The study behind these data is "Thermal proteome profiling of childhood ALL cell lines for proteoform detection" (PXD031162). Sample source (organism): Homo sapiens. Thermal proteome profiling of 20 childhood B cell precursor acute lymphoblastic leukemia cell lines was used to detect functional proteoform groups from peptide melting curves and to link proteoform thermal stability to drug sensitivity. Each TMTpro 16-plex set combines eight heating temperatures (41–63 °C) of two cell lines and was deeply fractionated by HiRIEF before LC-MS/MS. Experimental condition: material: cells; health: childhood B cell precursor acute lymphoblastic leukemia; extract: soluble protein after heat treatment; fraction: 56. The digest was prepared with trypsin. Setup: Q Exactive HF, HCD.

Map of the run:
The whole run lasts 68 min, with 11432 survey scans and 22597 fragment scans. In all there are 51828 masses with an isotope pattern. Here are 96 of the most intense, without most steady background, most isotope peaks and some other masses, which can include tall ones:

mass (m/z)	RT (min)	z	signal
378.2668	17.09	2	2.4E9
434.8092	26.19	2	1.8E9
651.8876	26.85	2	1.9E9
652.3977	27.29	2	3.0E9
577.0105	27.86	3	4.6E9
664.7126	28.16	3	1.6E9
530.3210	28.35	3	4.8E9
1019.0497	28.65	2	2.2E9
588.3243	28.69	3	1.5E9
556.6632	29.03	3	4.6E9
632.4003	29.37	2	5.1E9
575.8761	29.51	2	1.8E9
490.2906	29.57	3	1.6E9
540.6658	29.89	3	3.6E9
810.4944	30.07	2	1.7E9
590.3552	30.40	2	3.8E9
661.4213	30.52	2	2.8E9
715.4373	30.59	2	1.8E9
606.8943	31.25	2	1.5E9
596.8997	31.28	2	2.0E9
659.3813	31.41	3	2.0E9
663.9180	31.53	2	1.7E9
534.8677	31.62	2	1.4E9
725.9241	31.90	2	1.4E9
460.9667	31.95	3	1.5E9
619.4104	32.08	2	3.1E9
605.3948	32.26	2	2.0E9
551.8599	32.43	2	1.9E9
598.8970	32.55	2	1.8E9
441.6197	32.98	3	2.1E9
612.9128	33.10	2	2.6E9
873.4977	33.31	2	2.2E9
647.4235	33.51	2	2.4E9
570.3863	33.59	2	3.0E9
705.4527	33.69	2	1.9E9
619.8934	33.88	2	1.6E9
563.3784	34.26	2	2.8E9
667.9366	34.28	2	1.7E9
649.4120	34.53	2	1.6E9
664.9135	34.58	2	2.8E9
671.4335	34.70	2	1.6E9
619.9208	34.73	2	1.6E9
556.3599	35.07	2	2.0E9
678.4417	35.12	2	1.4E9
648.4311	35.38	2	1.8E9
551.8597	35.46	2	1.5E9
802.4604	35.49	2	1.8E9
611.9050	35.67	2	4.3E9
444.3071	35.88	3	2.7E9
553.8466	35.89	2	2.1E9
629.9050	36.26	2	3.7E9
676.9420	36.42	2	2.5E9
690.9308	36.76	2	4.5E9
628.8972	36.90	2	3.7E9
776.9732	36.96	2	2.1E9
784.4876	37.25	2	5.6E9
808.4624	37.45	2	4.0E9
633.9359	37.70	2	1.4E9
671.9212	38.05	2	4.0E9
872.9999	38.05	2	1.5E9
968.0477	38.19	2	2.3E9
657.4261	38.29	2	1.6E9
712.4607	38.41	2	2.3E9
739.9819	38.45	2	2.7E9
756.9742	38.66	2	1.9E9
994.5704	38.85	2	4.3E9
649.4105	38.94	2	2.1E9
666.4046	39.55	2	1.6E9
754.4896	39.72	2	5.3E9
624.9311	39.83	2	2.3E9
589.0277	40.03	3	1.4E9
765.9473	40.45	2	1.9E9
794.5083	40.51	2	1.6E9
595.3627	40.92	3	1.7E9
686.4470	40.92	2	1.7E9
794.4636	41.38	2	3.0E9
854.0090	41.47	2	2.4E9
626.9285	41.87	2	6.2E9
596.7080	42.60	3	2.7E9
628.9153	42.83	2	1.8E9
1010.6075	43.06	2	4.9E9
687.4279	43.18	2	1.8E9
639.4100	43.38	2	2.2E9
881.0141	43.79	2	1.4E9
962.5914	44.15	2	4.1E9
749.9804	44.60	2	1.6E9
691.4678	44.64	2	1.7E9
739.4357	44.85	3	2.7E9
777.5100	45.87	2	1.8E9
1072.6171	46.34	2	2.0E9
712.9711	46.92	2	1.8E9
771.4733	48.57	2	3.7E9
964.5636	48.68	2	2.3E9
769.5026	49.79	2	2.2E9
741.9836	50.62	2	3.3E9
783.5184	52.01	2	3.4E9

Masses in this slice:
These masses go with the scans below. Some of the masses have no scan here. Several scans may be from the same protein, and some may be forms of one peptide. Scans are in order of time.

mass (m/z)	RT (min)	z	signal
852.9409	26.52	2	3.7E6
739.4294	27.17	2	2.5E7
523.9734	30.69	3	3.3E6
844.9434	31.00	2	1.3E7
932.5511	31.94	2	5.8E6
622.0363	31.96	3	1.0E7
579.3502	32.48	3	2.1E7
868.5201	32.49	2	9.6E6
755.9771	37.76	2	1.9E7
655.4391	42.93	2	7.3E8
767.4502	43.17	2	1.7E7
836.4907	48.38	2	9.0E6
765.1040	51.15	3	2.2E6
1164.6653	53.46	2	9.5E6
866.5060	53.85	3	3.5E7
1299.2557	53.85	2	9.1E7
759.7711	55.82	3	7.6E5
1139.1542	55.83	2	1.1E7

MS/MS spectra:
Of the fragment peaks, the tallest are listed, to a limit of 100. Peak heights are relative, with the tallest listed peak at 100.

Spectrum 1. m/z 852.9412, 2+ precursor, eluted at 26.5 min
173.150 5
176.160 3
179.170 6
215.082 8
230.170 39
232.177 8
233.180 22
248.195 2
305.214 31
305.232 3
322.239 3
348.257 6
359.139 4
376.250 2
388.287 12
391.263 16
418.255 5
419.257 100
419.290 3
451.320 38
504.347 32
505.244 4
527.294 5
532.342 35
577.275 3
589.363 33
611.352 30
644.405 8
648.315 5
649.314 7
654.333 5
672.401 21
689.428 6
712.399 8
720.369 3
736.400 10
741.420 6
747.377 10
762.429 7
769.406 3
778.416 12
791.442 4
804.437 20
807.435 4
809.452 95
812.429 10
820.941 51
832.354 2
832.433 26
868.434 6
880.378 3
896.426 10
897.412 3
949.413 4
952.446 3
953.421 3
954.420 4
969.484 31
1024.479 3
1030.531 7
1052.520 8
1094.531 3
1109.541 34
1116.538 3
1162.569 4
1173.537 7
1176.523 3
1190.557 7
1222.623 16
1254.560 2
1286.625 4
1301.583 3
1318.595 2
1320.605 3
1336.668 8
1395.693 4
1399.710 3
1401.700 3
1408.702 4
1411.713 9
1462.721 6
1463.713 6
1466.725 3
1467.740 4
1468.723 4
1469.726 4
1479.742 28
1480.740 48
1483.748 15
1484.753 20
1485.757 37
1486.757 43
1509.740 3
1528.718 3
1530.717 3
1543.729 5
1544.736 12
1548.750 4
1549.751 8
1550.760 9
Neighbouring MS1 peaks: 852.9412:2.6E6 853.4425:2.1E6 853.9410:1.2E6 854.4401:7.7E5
Marked peaks: 451.320 = y1 +K[+304.2071], 611.352 = y2 +C[+57.0215], 712.399 = y3 +T, 809.452 = y4 +P, 969.484 = y5 +C[+57.0215], 1173.537 = y7 +GM[+15.9949], 1286.625 = y8 +I, 419.257 = b1 +[+304.2071]-N, 532.342 = b2 +I, 589.363 = b3 +G, 736.400 = b4 +M[+15.9949], 896.426 = b5 +C[+57.0215], 1094.531 = b7 +PT, 1254.560 = b8 +C[+57.0215], 791.442 = y4-H2O, 1052.520 = y6-CH4SO, 1109.541 = y7-CH4SO, 1222.623 = y8-CH4SO, 672.401 = b4-CH4SO, 832.433 = b5-CH4SO, 1030.531 = b7-CH4SO, 1190.557 = b8-CH4SO, 391.263 = a1, 504.347 = a2, 868.434 = a5, 820.941 = precursor-CH4SO^2+, 359.139 = int C[+57.0215]PT, 305.214 = tag ion
Suggested sequence: [+304.2071]-NIGM[+15.9949]C[+57.0215]PTC[+57.0215]K[+304.2071]
Match confidence: 0.99
Runners-up: none
From: TRAF-type zinc finger domain-containing protein 1 (TRAFD1, O14545)

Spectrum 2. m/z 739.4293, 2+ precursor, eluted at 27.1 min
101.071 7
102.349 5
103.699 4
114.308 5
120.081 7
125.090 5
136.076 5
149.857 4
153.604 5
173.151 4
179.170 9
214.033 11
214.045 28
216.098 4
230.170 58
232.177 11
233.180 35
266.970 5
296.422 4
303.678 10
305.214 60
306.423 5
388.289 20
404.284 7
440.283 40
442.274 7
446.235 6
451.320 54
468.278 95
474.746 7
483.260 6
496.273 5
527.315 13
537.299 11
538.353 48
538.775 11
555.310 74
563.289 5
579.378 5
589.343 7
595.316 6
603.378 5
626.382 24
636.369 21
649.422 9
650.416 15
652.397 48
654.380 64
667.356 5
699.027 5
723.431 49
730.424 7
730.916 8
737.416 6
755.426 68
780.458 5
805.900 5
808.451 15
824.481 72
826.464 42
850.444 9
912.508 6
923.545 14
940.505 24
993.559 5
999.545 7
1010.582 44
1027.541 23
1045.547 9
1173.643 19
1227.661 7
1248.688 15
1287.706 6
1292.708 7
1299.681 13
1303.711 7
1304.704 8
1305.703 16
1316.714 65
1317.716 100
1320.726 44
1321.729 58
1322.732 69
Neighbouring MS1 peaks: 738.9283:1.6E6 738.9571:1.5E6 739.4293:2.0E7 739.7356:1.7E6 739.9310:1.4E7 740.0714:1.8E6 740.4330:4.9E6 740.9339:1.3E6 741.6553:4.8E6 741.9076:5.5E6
Marked peaks: 451.320 = y1 +K[+304.2071], 538.353 = y2 +S, 652.397 = y3 +N, 723.431 = y4 +A, 824.481 = y5 +T, 923.545 = y6 +V, 1010.582 = y7 +S, 468.278 = b1 +[+304.2071]-Y, 555.310 = b2 +S, 654.380 = b3 +V, 755.426 = b4 +T, 826.464 = b5 +A, 940.505 = b6 +N, 1027.541 = b7 +S, 993.559 = y7-NH3, 537.299 = b2-H2O, 636.369 = b3-H2O, 737.416 = b4-H2O, 808.451 = b5-H2O, 440.283 = a1, 527.315 = a2, 626.382 = a3, 912.508 = a6, 999.545 = a7, 730.424 = precursor-H2O^2+, 730.916 = precursor-NH3^2+, 136.076 = Y immonium, 305.214 = tag ion
Suggested sequence: [+304.2071]-YSVTANSK[+304.2071]
Match confidence: 0.99
Runners-up: none
From: L-lactate dehydrogenase B chain (LDHB, P07195)

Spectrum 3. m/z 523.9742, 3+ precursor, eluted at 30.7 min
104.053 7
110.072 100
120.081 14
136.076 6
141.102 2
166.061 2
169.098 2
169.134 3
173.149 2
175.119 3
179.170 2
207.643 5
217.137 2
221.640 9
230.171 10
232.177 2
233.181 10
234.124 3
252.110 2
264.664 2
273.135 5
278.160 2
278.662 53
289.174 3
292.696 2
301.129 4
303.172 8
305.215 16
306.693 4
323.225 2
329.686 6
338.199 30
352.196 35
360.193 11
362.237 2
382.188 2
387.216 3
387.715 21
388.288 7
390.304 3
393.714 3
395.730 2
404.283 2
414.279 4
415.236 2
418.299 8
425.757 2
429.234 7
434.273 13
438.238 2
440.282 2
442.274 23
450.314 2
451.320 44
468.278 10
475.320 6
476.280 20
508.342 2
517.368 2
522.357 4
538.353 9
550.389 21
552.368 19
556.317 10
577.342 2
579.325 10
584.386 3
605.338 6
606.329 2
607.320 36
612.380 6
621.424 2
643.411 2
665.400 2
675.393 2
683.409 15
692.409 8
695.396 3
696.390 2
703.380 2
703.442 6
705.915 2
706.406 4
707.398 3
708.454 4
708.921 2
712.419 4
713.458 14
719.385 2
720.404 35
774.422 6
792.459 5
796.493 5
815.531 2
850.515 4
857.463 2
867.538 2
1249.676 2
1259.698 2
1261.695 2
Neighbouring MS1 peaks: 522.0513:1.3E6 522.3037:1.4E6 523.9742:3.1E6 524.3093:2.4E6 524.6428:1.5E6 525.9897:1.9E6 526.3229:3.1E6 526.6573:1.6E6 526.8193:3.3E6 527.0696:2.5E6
Marked peaks: 451.320 = y1 +K[+304.2071], 552.368 = y2 +T, 683.409 = y3 +M, 796.493 = y4 +I, 867.538 = y5 +A, 434.273 = y5^2+, 442.274 = b1 +[+304.2071]-H, 221.640 = b1^2+, 556.317 = b2 +N, 278.662 = b2^2+, 703.380 = b3 +F, 352.196 = b3^2+, 774.422 = b4 +A, 387.715 = b4^2+, 665.400 = y3-H2O, 425.757 = y5-NH3^2+, 414.279 = a1, 675.393 = a3, 104.053 = M immonium, 110.072 = H immonium, 120.081 = F immonium, 305.215 = tag ion
Suggested sequence: [+304.2071]-HNFAIMTK[+304.2071]
Match confidence: 0.99
Runners-up: none
From: Calcium-binding protein 39-like (CAB39L, Q9H9S4)

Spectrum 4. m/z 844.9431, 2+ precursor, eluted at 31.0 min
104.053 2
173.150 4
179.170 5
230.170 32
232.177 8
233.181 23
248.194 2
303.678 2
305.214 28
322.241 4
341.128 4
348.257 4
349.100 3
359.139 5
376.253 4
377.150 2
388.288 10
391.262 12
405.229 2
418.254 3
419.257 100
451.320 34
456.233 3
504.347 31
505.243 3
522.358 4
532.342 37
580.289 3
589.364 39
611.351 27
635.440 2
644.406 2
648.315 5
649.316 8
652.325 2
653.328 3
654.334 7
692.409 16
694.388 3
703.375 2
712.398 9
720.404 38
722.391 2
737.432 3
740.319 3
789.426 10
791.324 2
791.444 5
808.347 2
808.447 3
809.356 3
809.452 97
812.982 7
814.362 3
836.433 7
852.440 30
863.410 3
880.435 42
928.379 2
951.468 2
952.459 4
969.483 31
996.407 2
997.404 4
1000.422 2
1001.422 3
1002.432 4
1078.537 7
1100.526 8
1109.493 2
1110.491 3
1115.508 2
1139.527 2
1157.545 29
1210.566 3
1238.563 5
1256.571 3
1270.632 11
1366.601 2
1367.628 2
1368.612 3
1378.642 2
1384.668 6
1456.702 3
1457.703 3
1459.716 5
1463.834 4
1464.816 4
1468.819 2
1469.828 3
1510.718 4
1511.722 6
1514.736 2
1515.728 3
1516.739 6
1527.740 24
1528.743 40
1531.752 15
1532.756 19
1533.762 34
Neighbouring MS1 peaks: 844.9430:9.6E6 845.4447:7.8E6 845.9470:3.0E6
Against scan 1, the neutral mass is about 16.00 Da lighter. The peaks in common include scan 1's b1, b2, b3, y1, y2, y3, y4 and y5. Moved by the same mass: scan 1's b4 to 720.404, b5 to 880.435, b7 to 1078.537, b8 to 1238.563, y7 to 1157.545.
Marked peaks: 451.320 = y1 +K[+304.2071], 611.351 = y2 +C[+57.0215], 712.398 = y3 +T, 809.452 = y4 +P, 405.229 = y4^2+, 969.483 = y5 +C[+57.0215], 1100.526 = y6 +M, 1157.545 = y7 +G, 1270.632 = y8 +I, 419.257 = b1 +[+304.2071]-N, 532.342 = b2 +I, 589.364 = b3 +G, 720.404 = b4 +M, 880.435 = b5 +C[+57.0215], 1078.537 = b7 +PT, 1238.563 = b8 +C[+57.0215], 694.388 = y3-H2O, 791.444 = y4-H2O, 951.468 = y5-H2O, 952.459 = y5-NH3, 1139.527 = y7-H2O, 703.375 = b4-NH3, 863.410 = b5-NH3, 391.262 = a1, 504.347 = a2, 692.409 = a4, 852.440 = a5, 1210.566 = a8, 836.433 = precursor-NH3^2+, 341.128 = int C[+57.0215]PT-H2O, 349.100 = int GMC[+57.0215], 359.139 = int C[+57.0215]PT, 104.053 = M immonium, 305.214 = tag ion
Suggested sequence: [+304.2071]-NIGMC[+57.0215]PTC[+57.0215]K[+304.2071]
Match confidence: 0.99
Runners-up: none
From: TRAF-type zinc finger domain-containing protein 1 (TRAFD1, O14545)

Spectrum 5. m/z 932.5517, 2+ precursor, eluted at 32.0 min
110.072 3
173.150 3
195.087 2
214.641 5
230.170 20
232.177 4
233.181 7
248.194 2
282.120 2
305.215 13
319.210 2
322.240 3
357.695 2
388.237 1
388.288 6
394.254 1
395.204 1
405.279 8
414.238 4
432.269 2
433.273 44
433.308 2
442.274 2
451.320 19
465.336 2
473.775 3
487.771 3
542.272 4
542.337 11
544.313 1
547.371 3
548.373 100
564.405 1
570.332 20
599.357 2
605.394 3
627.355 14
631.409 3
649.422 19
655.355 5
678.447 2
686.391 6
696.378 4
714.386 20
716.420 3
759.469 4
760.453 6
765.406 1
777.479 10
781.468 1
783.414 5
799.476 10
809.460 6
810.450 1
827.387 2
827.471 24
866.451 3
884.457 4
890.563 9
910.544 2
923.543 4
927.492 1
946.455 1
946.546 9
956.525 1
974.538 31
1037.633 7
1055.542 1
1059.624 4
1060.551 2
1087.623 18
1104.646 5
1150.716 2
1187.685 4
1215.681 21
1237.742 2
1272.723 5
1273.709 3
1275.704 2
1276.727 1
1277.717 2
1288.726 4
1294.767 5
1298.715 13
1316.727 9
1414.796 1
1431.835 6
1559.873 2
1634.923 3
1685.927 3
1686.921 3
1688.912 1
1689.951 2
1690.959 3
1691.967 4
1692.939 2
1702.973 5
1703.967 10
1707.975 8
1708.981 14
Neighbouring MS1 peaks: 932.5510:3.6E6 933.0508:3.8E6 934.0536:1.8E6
Marked peaks: 451.320 = y1 +K[+304.2071], 548.373 = y2 +P, 649.422 = y3 +T, 777.479 = y4 +Q, 890.563 = y5 +L, 1037.633 = y6 +F, 1150.716 = y7 +L, 1237.742 = y8 +S, 1294.767 = y9 +G, 1431.835 = y10 +H, 716.420 = y10^2+, 433.273 = b1 +[+304.2071]-Q, 570.332 = b2 +H, 627.355 = b3 +G, 714.386 = b4 +S, 827.471 = b5 +L, 414.238 = b5^2+, 974.538 = b6 +F, 487.771 = b6^2+, 1087.623 = b7 +L, 544.313 = b7^2+, 1215.681 = b8 +Q, 1316.727 = b9 +T, 433.308 = y1-H2O, 631.409 = y3-H2O, 759.469 = y4-H2O, 760.453 = y4-NH3, 1414.796 = y10-NH3, 696.378 = b4-H2O, 809.460 = b5-H2O, 810.450 = b5-NH3, 956.525 = b6-H2O, 1298.715 = b9-H2O, 405.279 = a1, 542.337 = a2, 599.357 = a3, 686.391 = a4, 799.476 = a5, 946.546 = a6, 1059.624 = a7, 1187.685 = a8, 1288.726 = a9, 923.543 = precursor-H2O^2+, 195.087 = int HG, 282.120 = int HGS, 395.204 = int HGSL, 110.072 = H immonium, 305.215 = tag ion
Suggested sequence: [+304.2071]-QHGSLFLQTPK[+304.2071]
Match confidence: 0.99
Runners-up: none
From: L-lactate dehydrogenase B chain (LDHB, P07195)

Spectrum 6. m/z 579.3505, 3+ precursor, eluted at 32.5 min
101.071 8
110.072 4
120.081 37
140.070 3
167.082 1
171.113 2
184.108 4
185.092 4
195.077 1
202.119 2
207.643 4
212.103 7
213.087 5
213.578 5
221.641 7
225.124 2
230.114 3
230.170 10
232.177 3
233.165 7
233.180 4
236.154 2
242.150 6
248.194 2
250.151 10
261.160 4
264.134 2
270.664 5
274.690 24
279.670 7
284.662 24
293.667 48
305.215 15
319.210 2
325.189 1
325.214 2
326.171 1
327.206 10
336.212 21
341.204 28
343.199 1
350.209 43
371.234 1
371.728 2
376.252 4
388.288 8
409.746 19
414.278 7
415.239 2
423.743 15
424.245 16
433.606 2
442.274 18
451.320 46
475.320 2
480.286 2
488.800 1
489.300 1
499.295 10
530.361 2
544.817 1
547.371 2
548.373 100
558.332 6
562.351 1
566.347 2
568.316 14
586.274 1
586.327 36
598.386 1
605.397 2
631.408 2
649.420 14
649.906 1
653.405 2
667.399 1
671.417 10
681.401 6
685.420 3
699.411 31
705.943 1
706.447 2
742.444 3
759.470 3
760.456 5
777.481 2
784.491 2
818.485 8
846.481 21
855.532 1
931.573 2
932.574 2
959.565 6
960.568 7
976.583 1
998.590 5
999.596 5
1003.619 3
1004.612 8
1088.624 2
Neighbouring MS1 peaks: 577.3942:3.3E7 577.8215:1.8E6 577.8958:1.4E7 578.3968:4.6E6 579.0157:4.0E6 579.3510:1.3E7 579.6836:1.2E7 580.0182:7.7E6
Relative to scan 5, the neutral mass is about 128.06 Da lighter. Shared peaks include scan 5's y1, y2, y3 and y4. Shifted by that mass, divided by the ion's charge: scan 5's b2 to 442.274 (b1 here), b3 to 499.295 (b2 here), b4 to 586.327 (b3 here), b5 to 699.411 (b4 here), b5^2+ to 350.209 (b4^2+ here).
Marked peaks: 451.320 = y1 +K[+304.2071], 548.373 = y2 +P, 274.690 = y2^2+, 649.420 = y3 +T, 325.214 = y3^2+, 777.481 = y4 +Q, 442.274 = b1 +[+304.2071]-H, 221.641 = b1^2+, 499.295 = b2 +G, 250.151 = b2^2+, 586.327 = b3 +S, 293.667 = b3^2+, 699.411 = b4 +L, 350.209 = b4^2+, 846.481 = b5 +F, 423.743 = b5^2+, 959.565 = b6 +L, 480.286 = b6^2+, 530.361 = y2-H2O, 631.408 = y3-H2O, 759.470 = y4-H2O, 760.456 = y4-NH3, 568.316 = b3-H2O, 284.662 = b3-H2O^2+, 681.401 = b4-H2O, 341.204 = b4-H2O^2+, 414.278 = a1, 558.332 = a3, 671.417 = a4, 818.485 = a5, 931.573 = a6, 202.119 = int QT-CO, 212.103 = int QT-H2O, 230.114 = int QT, 233.165 = int LF-CO, 242.150 = int LQ, 261.160 = int LF, 325.189 = int LQT-H2O, 343.199 = int LQT, 101.071 = Q immonium, 110.072 = H immonium, 120.081 = F immonium, 305.215 = tag ion, 424.245 = b5^2+ isotope, 960.568 = b6 isotope
Suggested sequence: [+304.2071]-HGSLFLQTPK[+304.2071]
Match confidence: 0.99
Runners-up: none
From: L-lactate dehydrogenase B chain (LDHB, P07195)

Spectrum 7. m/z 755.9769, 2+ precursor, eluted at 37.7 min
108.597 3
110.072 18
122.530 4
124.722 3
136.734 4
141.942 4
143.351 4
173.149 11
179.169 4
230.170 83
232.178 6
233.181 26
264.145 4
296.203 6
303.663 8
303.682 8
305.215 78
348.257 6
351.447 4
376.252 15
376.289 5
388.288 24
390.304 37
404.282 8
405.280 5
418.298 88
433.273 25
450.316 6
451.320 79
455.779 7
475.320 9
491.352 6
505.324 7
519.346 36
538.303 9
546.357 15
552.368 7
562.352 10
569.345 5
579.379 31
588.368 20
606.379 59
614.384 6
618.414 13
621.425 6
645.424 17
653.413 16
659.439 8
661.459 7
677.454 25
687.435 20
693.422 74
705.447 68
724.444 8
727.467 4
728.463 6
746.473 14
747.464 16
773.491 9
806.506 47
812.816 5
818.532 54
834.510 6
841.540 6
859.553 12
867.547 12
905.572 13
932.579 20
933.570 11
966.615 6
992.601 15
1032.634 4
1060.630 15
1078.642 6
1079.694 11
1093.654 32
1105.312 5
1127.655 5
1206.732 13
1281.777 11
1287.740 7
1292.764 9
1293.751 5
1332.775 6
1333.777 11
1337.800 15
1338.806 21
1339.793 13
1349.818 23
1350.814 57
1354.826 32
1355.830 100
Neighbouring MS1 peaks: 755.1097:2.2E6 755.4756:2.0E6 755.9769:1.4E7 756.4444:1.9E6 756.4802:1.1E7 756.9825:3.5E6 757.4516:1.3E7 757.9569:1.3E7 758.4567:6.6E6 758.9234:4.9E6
Marked peaks: 451.320 = y1 +K[+304.2071], 579.379 = y2 +Q, 693.422 = y3 +N, 806.506 = y4 +I, 905.572 = y5 +V, 992.601 = y6 +S, 1093.654 = y7 +T, 418.298 = b1 +[+304.2071]-L, 519.346 = b2 +T, 606.379 = b3 +S, 705.447 = b4 +V, 818.532 = b5 +I, 932.579 = b6 +N, 1060.630 = b7 +Q, 562.352 = y2-NH3, 588.368 = b3-H2O, 687.435 = b4-H2O, 390.304 = a1, 491.352 = a2, 677.454 = a4, 1032.634 = a7, 747.464 = precursor-NH3^2+, 305.215 = tag ion
Suggested sequence: [+304.2071]-LTSVINQK[+304.2071]
Match confidence: 0.99
Runners-up: none
From: L-lactate dehydrogenase B chain (LDHB, P07195)

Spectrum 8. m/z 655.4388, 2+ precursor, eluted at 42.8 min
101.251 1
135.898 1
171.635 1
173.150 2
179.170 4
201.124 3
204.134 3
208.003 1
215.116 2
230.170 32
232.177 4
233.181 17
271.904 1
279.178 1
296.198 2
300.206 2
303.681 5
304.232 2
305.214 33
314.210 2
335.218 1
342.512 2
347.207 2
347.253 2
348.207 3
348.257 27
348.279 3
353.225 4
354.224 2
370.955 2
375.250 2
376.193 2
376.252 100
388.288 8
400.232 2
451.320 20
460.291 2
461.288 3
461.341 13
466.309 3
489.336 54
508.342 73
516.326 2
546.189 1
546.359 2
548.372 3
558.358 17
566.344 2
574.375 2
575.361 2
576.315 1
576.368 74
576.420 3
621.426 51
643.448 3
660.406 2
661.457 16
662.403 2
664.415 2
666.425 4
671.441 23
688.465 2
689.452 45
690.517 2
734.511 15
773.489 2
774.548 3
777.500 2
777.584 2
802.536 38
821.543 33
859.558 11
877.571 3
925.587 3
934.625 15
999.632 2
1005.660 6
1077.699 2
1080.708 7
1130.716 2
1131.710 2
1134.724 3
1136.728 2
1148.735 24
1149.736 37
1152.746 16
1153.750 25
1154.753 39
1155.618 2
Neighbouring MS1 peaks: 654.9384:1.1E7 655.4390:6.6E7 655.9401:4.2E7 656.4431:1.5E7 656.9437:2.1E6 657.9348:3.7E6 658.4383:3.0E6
Marked peaks: 451.320 = y1 +K[+304.2071], 508.342 = y2 +G, 621.426 = y3 +L, 734.511 = y4 +I, 821.543 = y5 +S, 934.625 = y6 +I, 376.252 = b1 +[+304.2071]-A, 489.336 = b2 +I, 576.368 = b3 +S, 689.452 = b4 +I, 802.536 = b5 +L, 859.558 = b6 +G, 558.358 = b3-H2O, 671.441 = b4-H2O, 348.257 = a1, 461.341 = a2, 548.372 = a3, 661.457 = a4, 201.124 = int IS, 296.198 = int ISI-H2O, 314.210 = int ISI, 305.214 = tag ion
Suggested sequence: [+304.2071]-AISILGK[+304.2071]
Match confidence: 0.99
Runners-up: none
From: L-lactate dehydrogenase B chain (LDHB, P07195) (or a close relative)

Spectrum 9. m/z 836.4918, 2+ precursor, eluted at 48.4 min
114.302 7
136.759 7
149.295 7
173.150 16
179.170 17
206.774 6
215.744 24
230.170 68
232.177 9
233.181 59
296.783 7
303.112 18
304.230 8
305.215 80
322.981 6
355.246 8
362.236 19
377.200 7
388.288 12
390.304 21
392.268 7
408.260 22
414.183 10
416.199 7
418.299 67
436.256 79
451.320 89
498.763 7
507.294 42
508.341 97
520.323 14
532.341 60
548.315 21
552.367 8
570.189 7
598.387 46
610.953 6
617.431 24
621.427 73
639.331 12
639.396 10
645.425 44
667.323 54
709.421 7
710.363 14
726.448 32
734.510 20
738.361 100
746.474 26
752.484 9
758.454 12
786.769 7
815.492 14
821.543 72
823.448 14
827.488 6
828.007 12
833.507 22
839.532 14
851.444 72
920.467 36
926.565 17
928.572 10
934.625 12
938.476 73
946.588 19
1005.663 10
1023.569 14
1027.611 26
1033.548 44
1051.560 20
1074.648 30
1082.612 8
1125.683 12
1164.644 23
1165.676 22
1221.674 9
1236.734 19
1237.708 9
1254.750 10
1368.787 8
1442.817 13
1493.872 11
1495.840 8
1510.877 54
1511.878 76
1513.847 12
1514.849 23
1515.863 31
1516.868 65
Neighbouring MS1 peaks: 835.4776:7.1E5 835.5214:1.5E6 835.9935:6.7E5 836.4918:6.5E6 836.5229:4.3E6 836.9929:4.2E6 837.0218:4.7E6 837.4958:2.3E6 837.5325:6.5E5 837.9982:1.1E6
Compared with scan 8, this peptide measures about 362.11 Da heavier. Recurring here: scan 8's y1, y2, y3, y4, y5 and y6. Shifted by that mass: that scan's b1 to 738.361 (b4 here), b2 to 851.444 (b5 here), b3 to 938.476 (b6 here), b4 to 1051.560 (b7 here), b5 to 1164.644 (b8 here).
Marked peaks: 451.320 = y1 +K[+304.2071], 508.341 = y2 +G, 621.427 = y3 +L, 734.510 = y4 +I, 821.543 = y5 +S, 934.625 = y6 +I, 1005.663 = y7 +A, 1236.734 = y9 +AC[+57.0215], 436.256 = b1 +[+304.2071]-M, 507.294 = b2 +A, 667.323 = b3 +C[+57.0215], 738.361 = b4 +A, 851.444 = b5 +I, 938.476 = b6 +S, 1051.560 = b7 +I, 1164.644 = b8 +L, 1221.674 = b9 +G, 920.467 = b6-H2O, 1033.548 = b7-H2O, 408.260 = a1, 639.331 = a3, 710.363 = a4, 823.448 = a5, 1023.569 = a7, 827.488 = precursor-H2O^2+, 303.112 = int AC[+57.0215]A, 416.199 = int AC[+57.0215]AI, 305.215 = tag ion
Suggested sequence: [+304.2071]-MAC[+57.0215]AISILGK[+304.2071]
Match confidence: 0.99
Runners-up: none
From: L-lactate dehydrogenase B chain (LDHB, P07195)

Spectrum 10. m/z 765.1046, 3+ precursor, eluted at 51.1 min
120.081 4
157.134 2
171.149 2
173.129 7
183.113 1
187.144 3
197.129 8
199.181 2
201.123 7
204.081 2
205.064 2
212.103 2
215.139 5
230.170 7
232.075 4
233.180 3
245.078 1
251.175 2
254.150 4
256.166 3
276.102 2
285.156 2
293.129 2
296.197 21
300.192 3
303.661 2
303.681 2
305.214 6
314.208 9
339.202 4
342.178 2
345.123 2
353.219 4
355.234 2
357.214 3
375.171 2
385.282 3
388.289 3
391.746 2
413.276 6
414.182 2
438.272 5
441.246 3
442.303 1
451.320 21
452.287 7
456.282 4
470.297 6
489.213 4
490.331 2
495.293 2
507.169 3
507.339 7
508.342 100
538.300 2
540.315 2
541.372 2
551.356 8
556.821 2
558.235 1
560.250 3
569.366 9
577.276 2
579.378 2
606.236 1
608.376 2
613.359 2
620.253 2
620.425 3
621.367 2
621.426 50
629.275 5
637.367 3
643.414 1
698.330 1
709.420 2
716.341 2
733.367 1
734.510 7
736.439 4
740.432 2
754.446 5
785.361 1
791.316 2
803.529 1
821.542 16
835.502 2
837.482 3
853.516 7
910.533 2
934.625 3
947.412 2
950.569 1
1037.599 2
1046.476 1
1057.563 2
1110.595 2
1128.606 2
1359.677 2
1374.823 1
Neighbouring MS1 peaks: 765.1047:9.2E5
Relative to scan 9, this peptide measures about 621.32 Da heavier. Recurring here: scan 9's y1, y2, y3, y4, y5 and y6. Moved by the same mass: that scan's b1 to 1057.563 (b11 here), b2 to 1128.606 (b12 here), b4 to 1359.677 (b14 here).
Marked peaks: 451.320 = y1 +K[+304.2071], 508.342 = y2 +G, 621.426 = y3 +L, 734.510 = y4 +I, 821.542 = y5 +S, 934.625 = y6 +I, 215.139 = b2 +IT, 314.208 = b3 +V, 413.276 = b4 +V, 470.297 = b5 +G, 569.366 = b6 +V, 754.446 = b8 +GQ, 853.516 = b9 +V, 910.533 = b10 +G, 1057.563 = b11 +M[+15.9949], 1128.606 = b12 +A, 1359.677 = b14 +C[+57.0215]A, 490.331 = y2-H2O, 803.529 = y5-H2O, 197.129 = b2-H2O, 296.197 = b3-H2O, 452.287 = b5-H2O, 551.356 = b6-H2O, 608.376 = b7-H2O, 736.439 = b8-H2O, 835.502 = b9-H2O, 1110.595 = b12-H2O, 187.144 = a2, 385.282 = a4, 442.303 = a5, 541.372 = a6, 173.129 = int TV-CO, 183.113 = int TV-H2O, 201.123 = int TV, 204.081 = int AC[+57.0215]-CO, 205.064 = int GM[+15.9949], 232.075 = int AC[+57.0215], 256.166 = int VVG, 276.102 = int GM[+15.9949]A, 285.156 = int VGQ, 300.192 = int TVV, 342.178 = int GVGQ, 355.234 = int VVGV, 357.214 = int TVVG, 375.171 = int VGM[+15.9949]A, 305.214 = tag ion
Suggested sequence: ITVVGVGQVGM[+15.9949]AC[+57.0215]AISILGK[+304.2071]
Match confidence: 0.99
Runners-up: none
From: L-lactate dehydrogenase B chain (LDHB, P07195)

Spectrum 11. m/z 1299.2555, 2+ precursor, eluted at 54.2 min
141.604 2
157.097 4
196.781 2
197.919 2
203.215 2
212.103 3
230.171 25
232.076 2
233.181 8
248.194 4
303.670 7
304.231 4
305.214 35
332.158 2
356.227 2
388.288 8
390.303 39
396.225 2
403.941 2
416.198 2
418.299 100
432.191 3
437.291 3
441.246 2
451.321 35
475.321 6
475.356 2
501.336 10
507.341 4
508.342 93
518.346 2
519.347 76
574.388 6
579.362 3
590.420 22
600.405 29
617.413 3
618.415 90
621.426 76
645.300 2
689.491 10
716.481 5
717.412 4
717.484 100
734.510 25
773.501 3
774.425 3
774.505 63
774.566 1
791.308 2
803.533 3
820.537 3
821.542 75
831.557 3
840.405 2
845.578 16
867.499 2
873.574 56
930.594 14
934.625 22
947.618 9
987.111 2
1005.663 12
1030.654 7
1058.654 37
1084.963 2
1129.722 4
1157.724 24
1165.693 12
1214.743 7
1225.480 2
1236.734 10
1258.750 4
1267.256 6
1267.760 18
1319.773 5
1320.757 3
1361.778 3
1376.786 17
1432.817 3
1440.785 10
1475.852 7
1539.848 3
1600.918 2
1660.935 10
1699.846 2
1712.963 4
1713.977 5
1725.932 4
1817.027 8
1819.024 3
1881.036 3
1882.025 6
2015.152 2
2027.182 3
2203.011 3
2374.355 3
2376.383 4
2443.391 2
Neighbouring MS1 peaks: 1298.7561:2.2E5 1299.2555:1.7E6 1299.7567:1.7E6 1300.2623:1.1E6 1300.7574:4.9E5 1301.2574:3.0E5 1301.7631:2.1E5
Relative to scan 10, this peptide measures about 304.20 Da heavier. Recurring here: that scan's y1, y2, y3, y4, y5 and y6. Shifted by that mass: that scan's b2 to 519.347, b3 to 618.415, b4 to 717.484, b5 to 774.505, b6 to 873.574.
Marked peaks: 451.321 = y1 +K[+304.2071], 508.342 = y2 +G, 621.426 = y3 +L, 734.510 = y4 +I, 821.542 = y5 +S, 934.625 = y6 +I, 1005.663 = y7 +A, 1165.693 = y8 +C[+57.0215], 1236.734 = y9 +A, 1440.785 = y11 +GM[+15.9949], 1539.848 = y12 +V, 1881.036 = y16, 418.299 = b1 +[+304.2071]-I, 519.347 = b2 +T, 618.415 = b3 +V, 717.484 = b4 +V, 774.505 = b5 +G, 873.574 = b6 +V, 930.594 = b7 +G, 1058.654 = b8 +Q, 1157.724 = b9 +V, 1214.743 = b10 +G, 1361.778 = b11 +M[+15.9949], 1432.817 = b12 +A, 803.533 = y5-H2O, 1319.773 = y10-CH4SO, 1376.786 = y11-CH4SO, 1475.852 = y12-CH4SO, 1660.935 = y14-CH4SO, 1817.027 = y16-CH4SO, 501.336 = b2-H2O, 600.405 = b3-H2O, 1712.963 = b15-CH4SO, 390.303 = a1, 590.420 = a3, 689.491 = a4, 845.578 = a6, 1030.654 = a8, 1129.722 = a9, 1267.256 = precursor-CH4SO^2+, 157.097 = int VG, 232.076 = int AC[+57.0215], 416.198 = int AC[+57.0215]AI, 432.191 = int QVGM[+15.9949], 305.214 = tag ion, 1713.977 = b15-CH4SO isotope, 1882.025 = y16 isotope
Suggested sequence: [+304.2071]-ITVVGVGQVGM[+15.9949]AC[+57.0215]AISILGK[+304.2071]
Match confidence: 0.99
Runners-up: none
From: L-lactate dehydrogenase B chain (LDHB, P07195)

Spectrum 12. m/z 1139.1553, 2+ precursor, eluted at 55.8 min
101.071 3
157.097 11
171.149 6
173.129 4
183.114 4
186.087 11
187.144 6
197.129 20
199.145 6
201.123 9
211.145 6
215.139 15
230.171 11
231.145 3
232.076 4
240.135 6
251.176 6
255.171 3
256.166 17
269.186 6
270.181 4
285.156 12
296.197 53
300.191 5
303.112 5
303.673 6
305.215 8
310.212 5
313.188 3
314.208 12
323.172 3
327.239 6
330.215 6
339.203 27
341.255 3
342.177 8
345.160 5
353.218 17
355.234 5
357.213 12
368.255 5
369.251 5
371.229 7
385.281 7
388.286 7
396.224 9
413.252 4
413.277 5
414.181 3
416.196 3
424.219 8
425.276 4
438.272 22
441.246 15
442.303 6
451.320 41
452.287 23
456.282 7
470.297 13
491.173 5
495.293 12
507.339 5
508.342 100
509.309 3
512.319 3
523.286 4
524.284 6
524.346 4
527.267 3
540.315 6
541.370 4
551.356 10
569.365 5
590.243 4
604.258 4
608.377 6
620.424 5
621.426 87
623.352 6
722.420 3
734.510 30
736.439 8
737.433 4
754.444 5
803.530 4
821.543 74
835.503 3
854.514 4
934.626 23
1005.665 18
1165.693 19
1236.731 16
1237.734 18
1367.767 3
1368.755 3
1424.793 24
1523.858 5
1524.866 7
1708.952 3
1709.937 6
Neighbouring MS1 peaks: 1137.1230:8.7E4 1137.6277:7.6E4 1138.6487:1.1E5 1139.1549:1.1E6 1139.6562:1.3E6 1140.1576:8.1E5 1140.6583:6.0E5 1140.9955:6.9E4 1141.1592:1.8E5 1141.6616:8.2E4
Compared with scan 10, this peptide measures about 16.00 Da lighter. The peaks in common include that scan's b6, b8, y1, y2, y3, y4, y5 and y6.
Marked peaks: 451.320 = y1 +K[+304.2071], 508.342 = y2 +G, 621.426 = y3 +L, 734.510 = y4 +I, 821.543 = y5 +S, 934.626 = y6 +I, 1005.665 = y7 +A, 1165.693 = y8 +C[+57.0215], 1236.731 = y9 +A, 1367.767 = y10 +M, 1424.793 = y11 +G, 1523.858 = y12 +V, 1708.952 = y14 +GQ, 215.139 = b2 +IT, 314.208 = b3 +V, 413.277 = b4 +V, 470.297 = b5 +G, 569.365 = b6 +V, 754.444 = b8 +GQ, 803.530 = y5-H2O, 197.129 = b2-H2O, 296.197 = b3-H2O, 452.287 = b5-H2O, 551.356 = b6-H2O, 608.377 = b7-H2O, 736.439 = b8-H2O, 835.503 = b9-H2O, 187.144 = a2, 385.281 = a4, 442.303 = a5, 541.370 = a6, 157.097 = int VG, 171.149 = int VV-CO, 173.129 = int TV-CO, 183.114 = int TV-H2O, 186.087 = int GQ, 199.145 = int VV, 201.123 = int TV, 232.076 = int AC[+57.0215], 256.166 = int VVG, 285.156 = int VGQ, 300.191 = int TVV, 303.112 = int AC[+57.0215]A, 313.188 = int VGVG, 342.177 = int GVGQ, 345.160 = int C[+57.0215]AI, 355.234 = int VVGV, 357.213 = int TVVG, 371.229 = int SILG, 416.196 = int QVGM, 101.071 = Q immonium, 305.215 = tag ion, 1237.734 = y9 isotope, 1524.866 = y12 isotope
Suggested sequence: ITVVGVGQVGMAC[+57.0215]AISILGK[+304.2071]
Match confidence: 0.99
Runners-up: none
From: L-lactate dehydrogenase B chain (LDHB, P07195)

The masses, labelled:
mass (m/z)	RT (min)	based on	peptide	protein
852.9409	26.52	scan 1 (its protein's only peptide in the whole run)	[+304.2071]-NIGM[+15.9949]C[+57.0215]PTC[+57.0215]K[+304.2071]	TRAFD1 (rests on one peptide)
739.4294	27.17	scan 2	[+304.2071]-YSVTANSK[+304.2071]	LDHB
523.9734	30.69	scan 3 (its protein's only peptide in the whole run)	[+304.2071]-HNFAIMTK[+304.2071]	CAB39L (rests on one peptide)
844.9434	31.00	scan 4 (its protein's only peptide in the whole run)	[+304.2071]-NIGMC[+57.0215]PTC[+57.0215]K[+304.2071]	TRAFD1 (rests on one peptide)
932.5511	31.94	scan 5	[+304.2071]-QHGSLFLQTPK[+304.2071]	LDHB
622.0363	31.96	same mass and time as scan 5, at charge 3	[+304.2071]-QHGSLFLQTPK[+304.2071]	LDHB
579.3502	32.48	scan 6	[+304.2071]-HGSLFLQTPK[+304.2071]	LDHB
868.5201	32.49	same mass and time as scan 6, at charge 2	[+304.2071]-HGSLFLQTPK[+304.2071]	LDHB
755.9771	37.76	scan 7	[+304.2071]-LTSVINQK[+304.2071]	LDHB
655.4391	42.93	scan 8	[+304.2071]-AISILGK[+304.2071]	LDHB (or a close relative)
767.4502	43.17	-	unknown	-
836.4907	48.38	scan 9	[+304.2071]-MAC[+57.0215]AISILGK[+304.2071]	LDHB
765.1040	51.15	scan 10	ITVVGVGQVGM[+15.9949]AC[+57.0215]AISILGK[+304.2071]	LDHB
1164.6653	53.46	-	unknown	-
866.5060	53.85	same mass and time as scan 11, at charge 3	[+304.2071]-ITVVGVGQVGM[+15.9949]AC[+57.0215]AISILGK[+304.2071]	LDHB
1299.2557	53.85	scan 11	[+304.2071]-ITVVGVGQVGM[+15.9949]AC[+57.0215]AISILGK[+304.2071]	LDHB
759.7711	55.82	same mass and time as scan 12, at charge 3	ITVVGVGQVGMAC[+57.0215]AISILGK[+304.2071]	LDHB
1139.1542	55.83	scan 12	ITVVGVGQVGMAC[+57.0215]AISILGK[+304.2071]	LDHB

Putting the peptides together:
- Scans 2, 5, 6, 7, 8, 9, 10, 11 and 12: 7 peptides of L-lactate dehydrogenase B chain (LDHB, P07195). These scans cover residues 24-43, 67-77, 84-91 and 301-308 of its 334 residues. 1 of the peptides could also come from a close relative.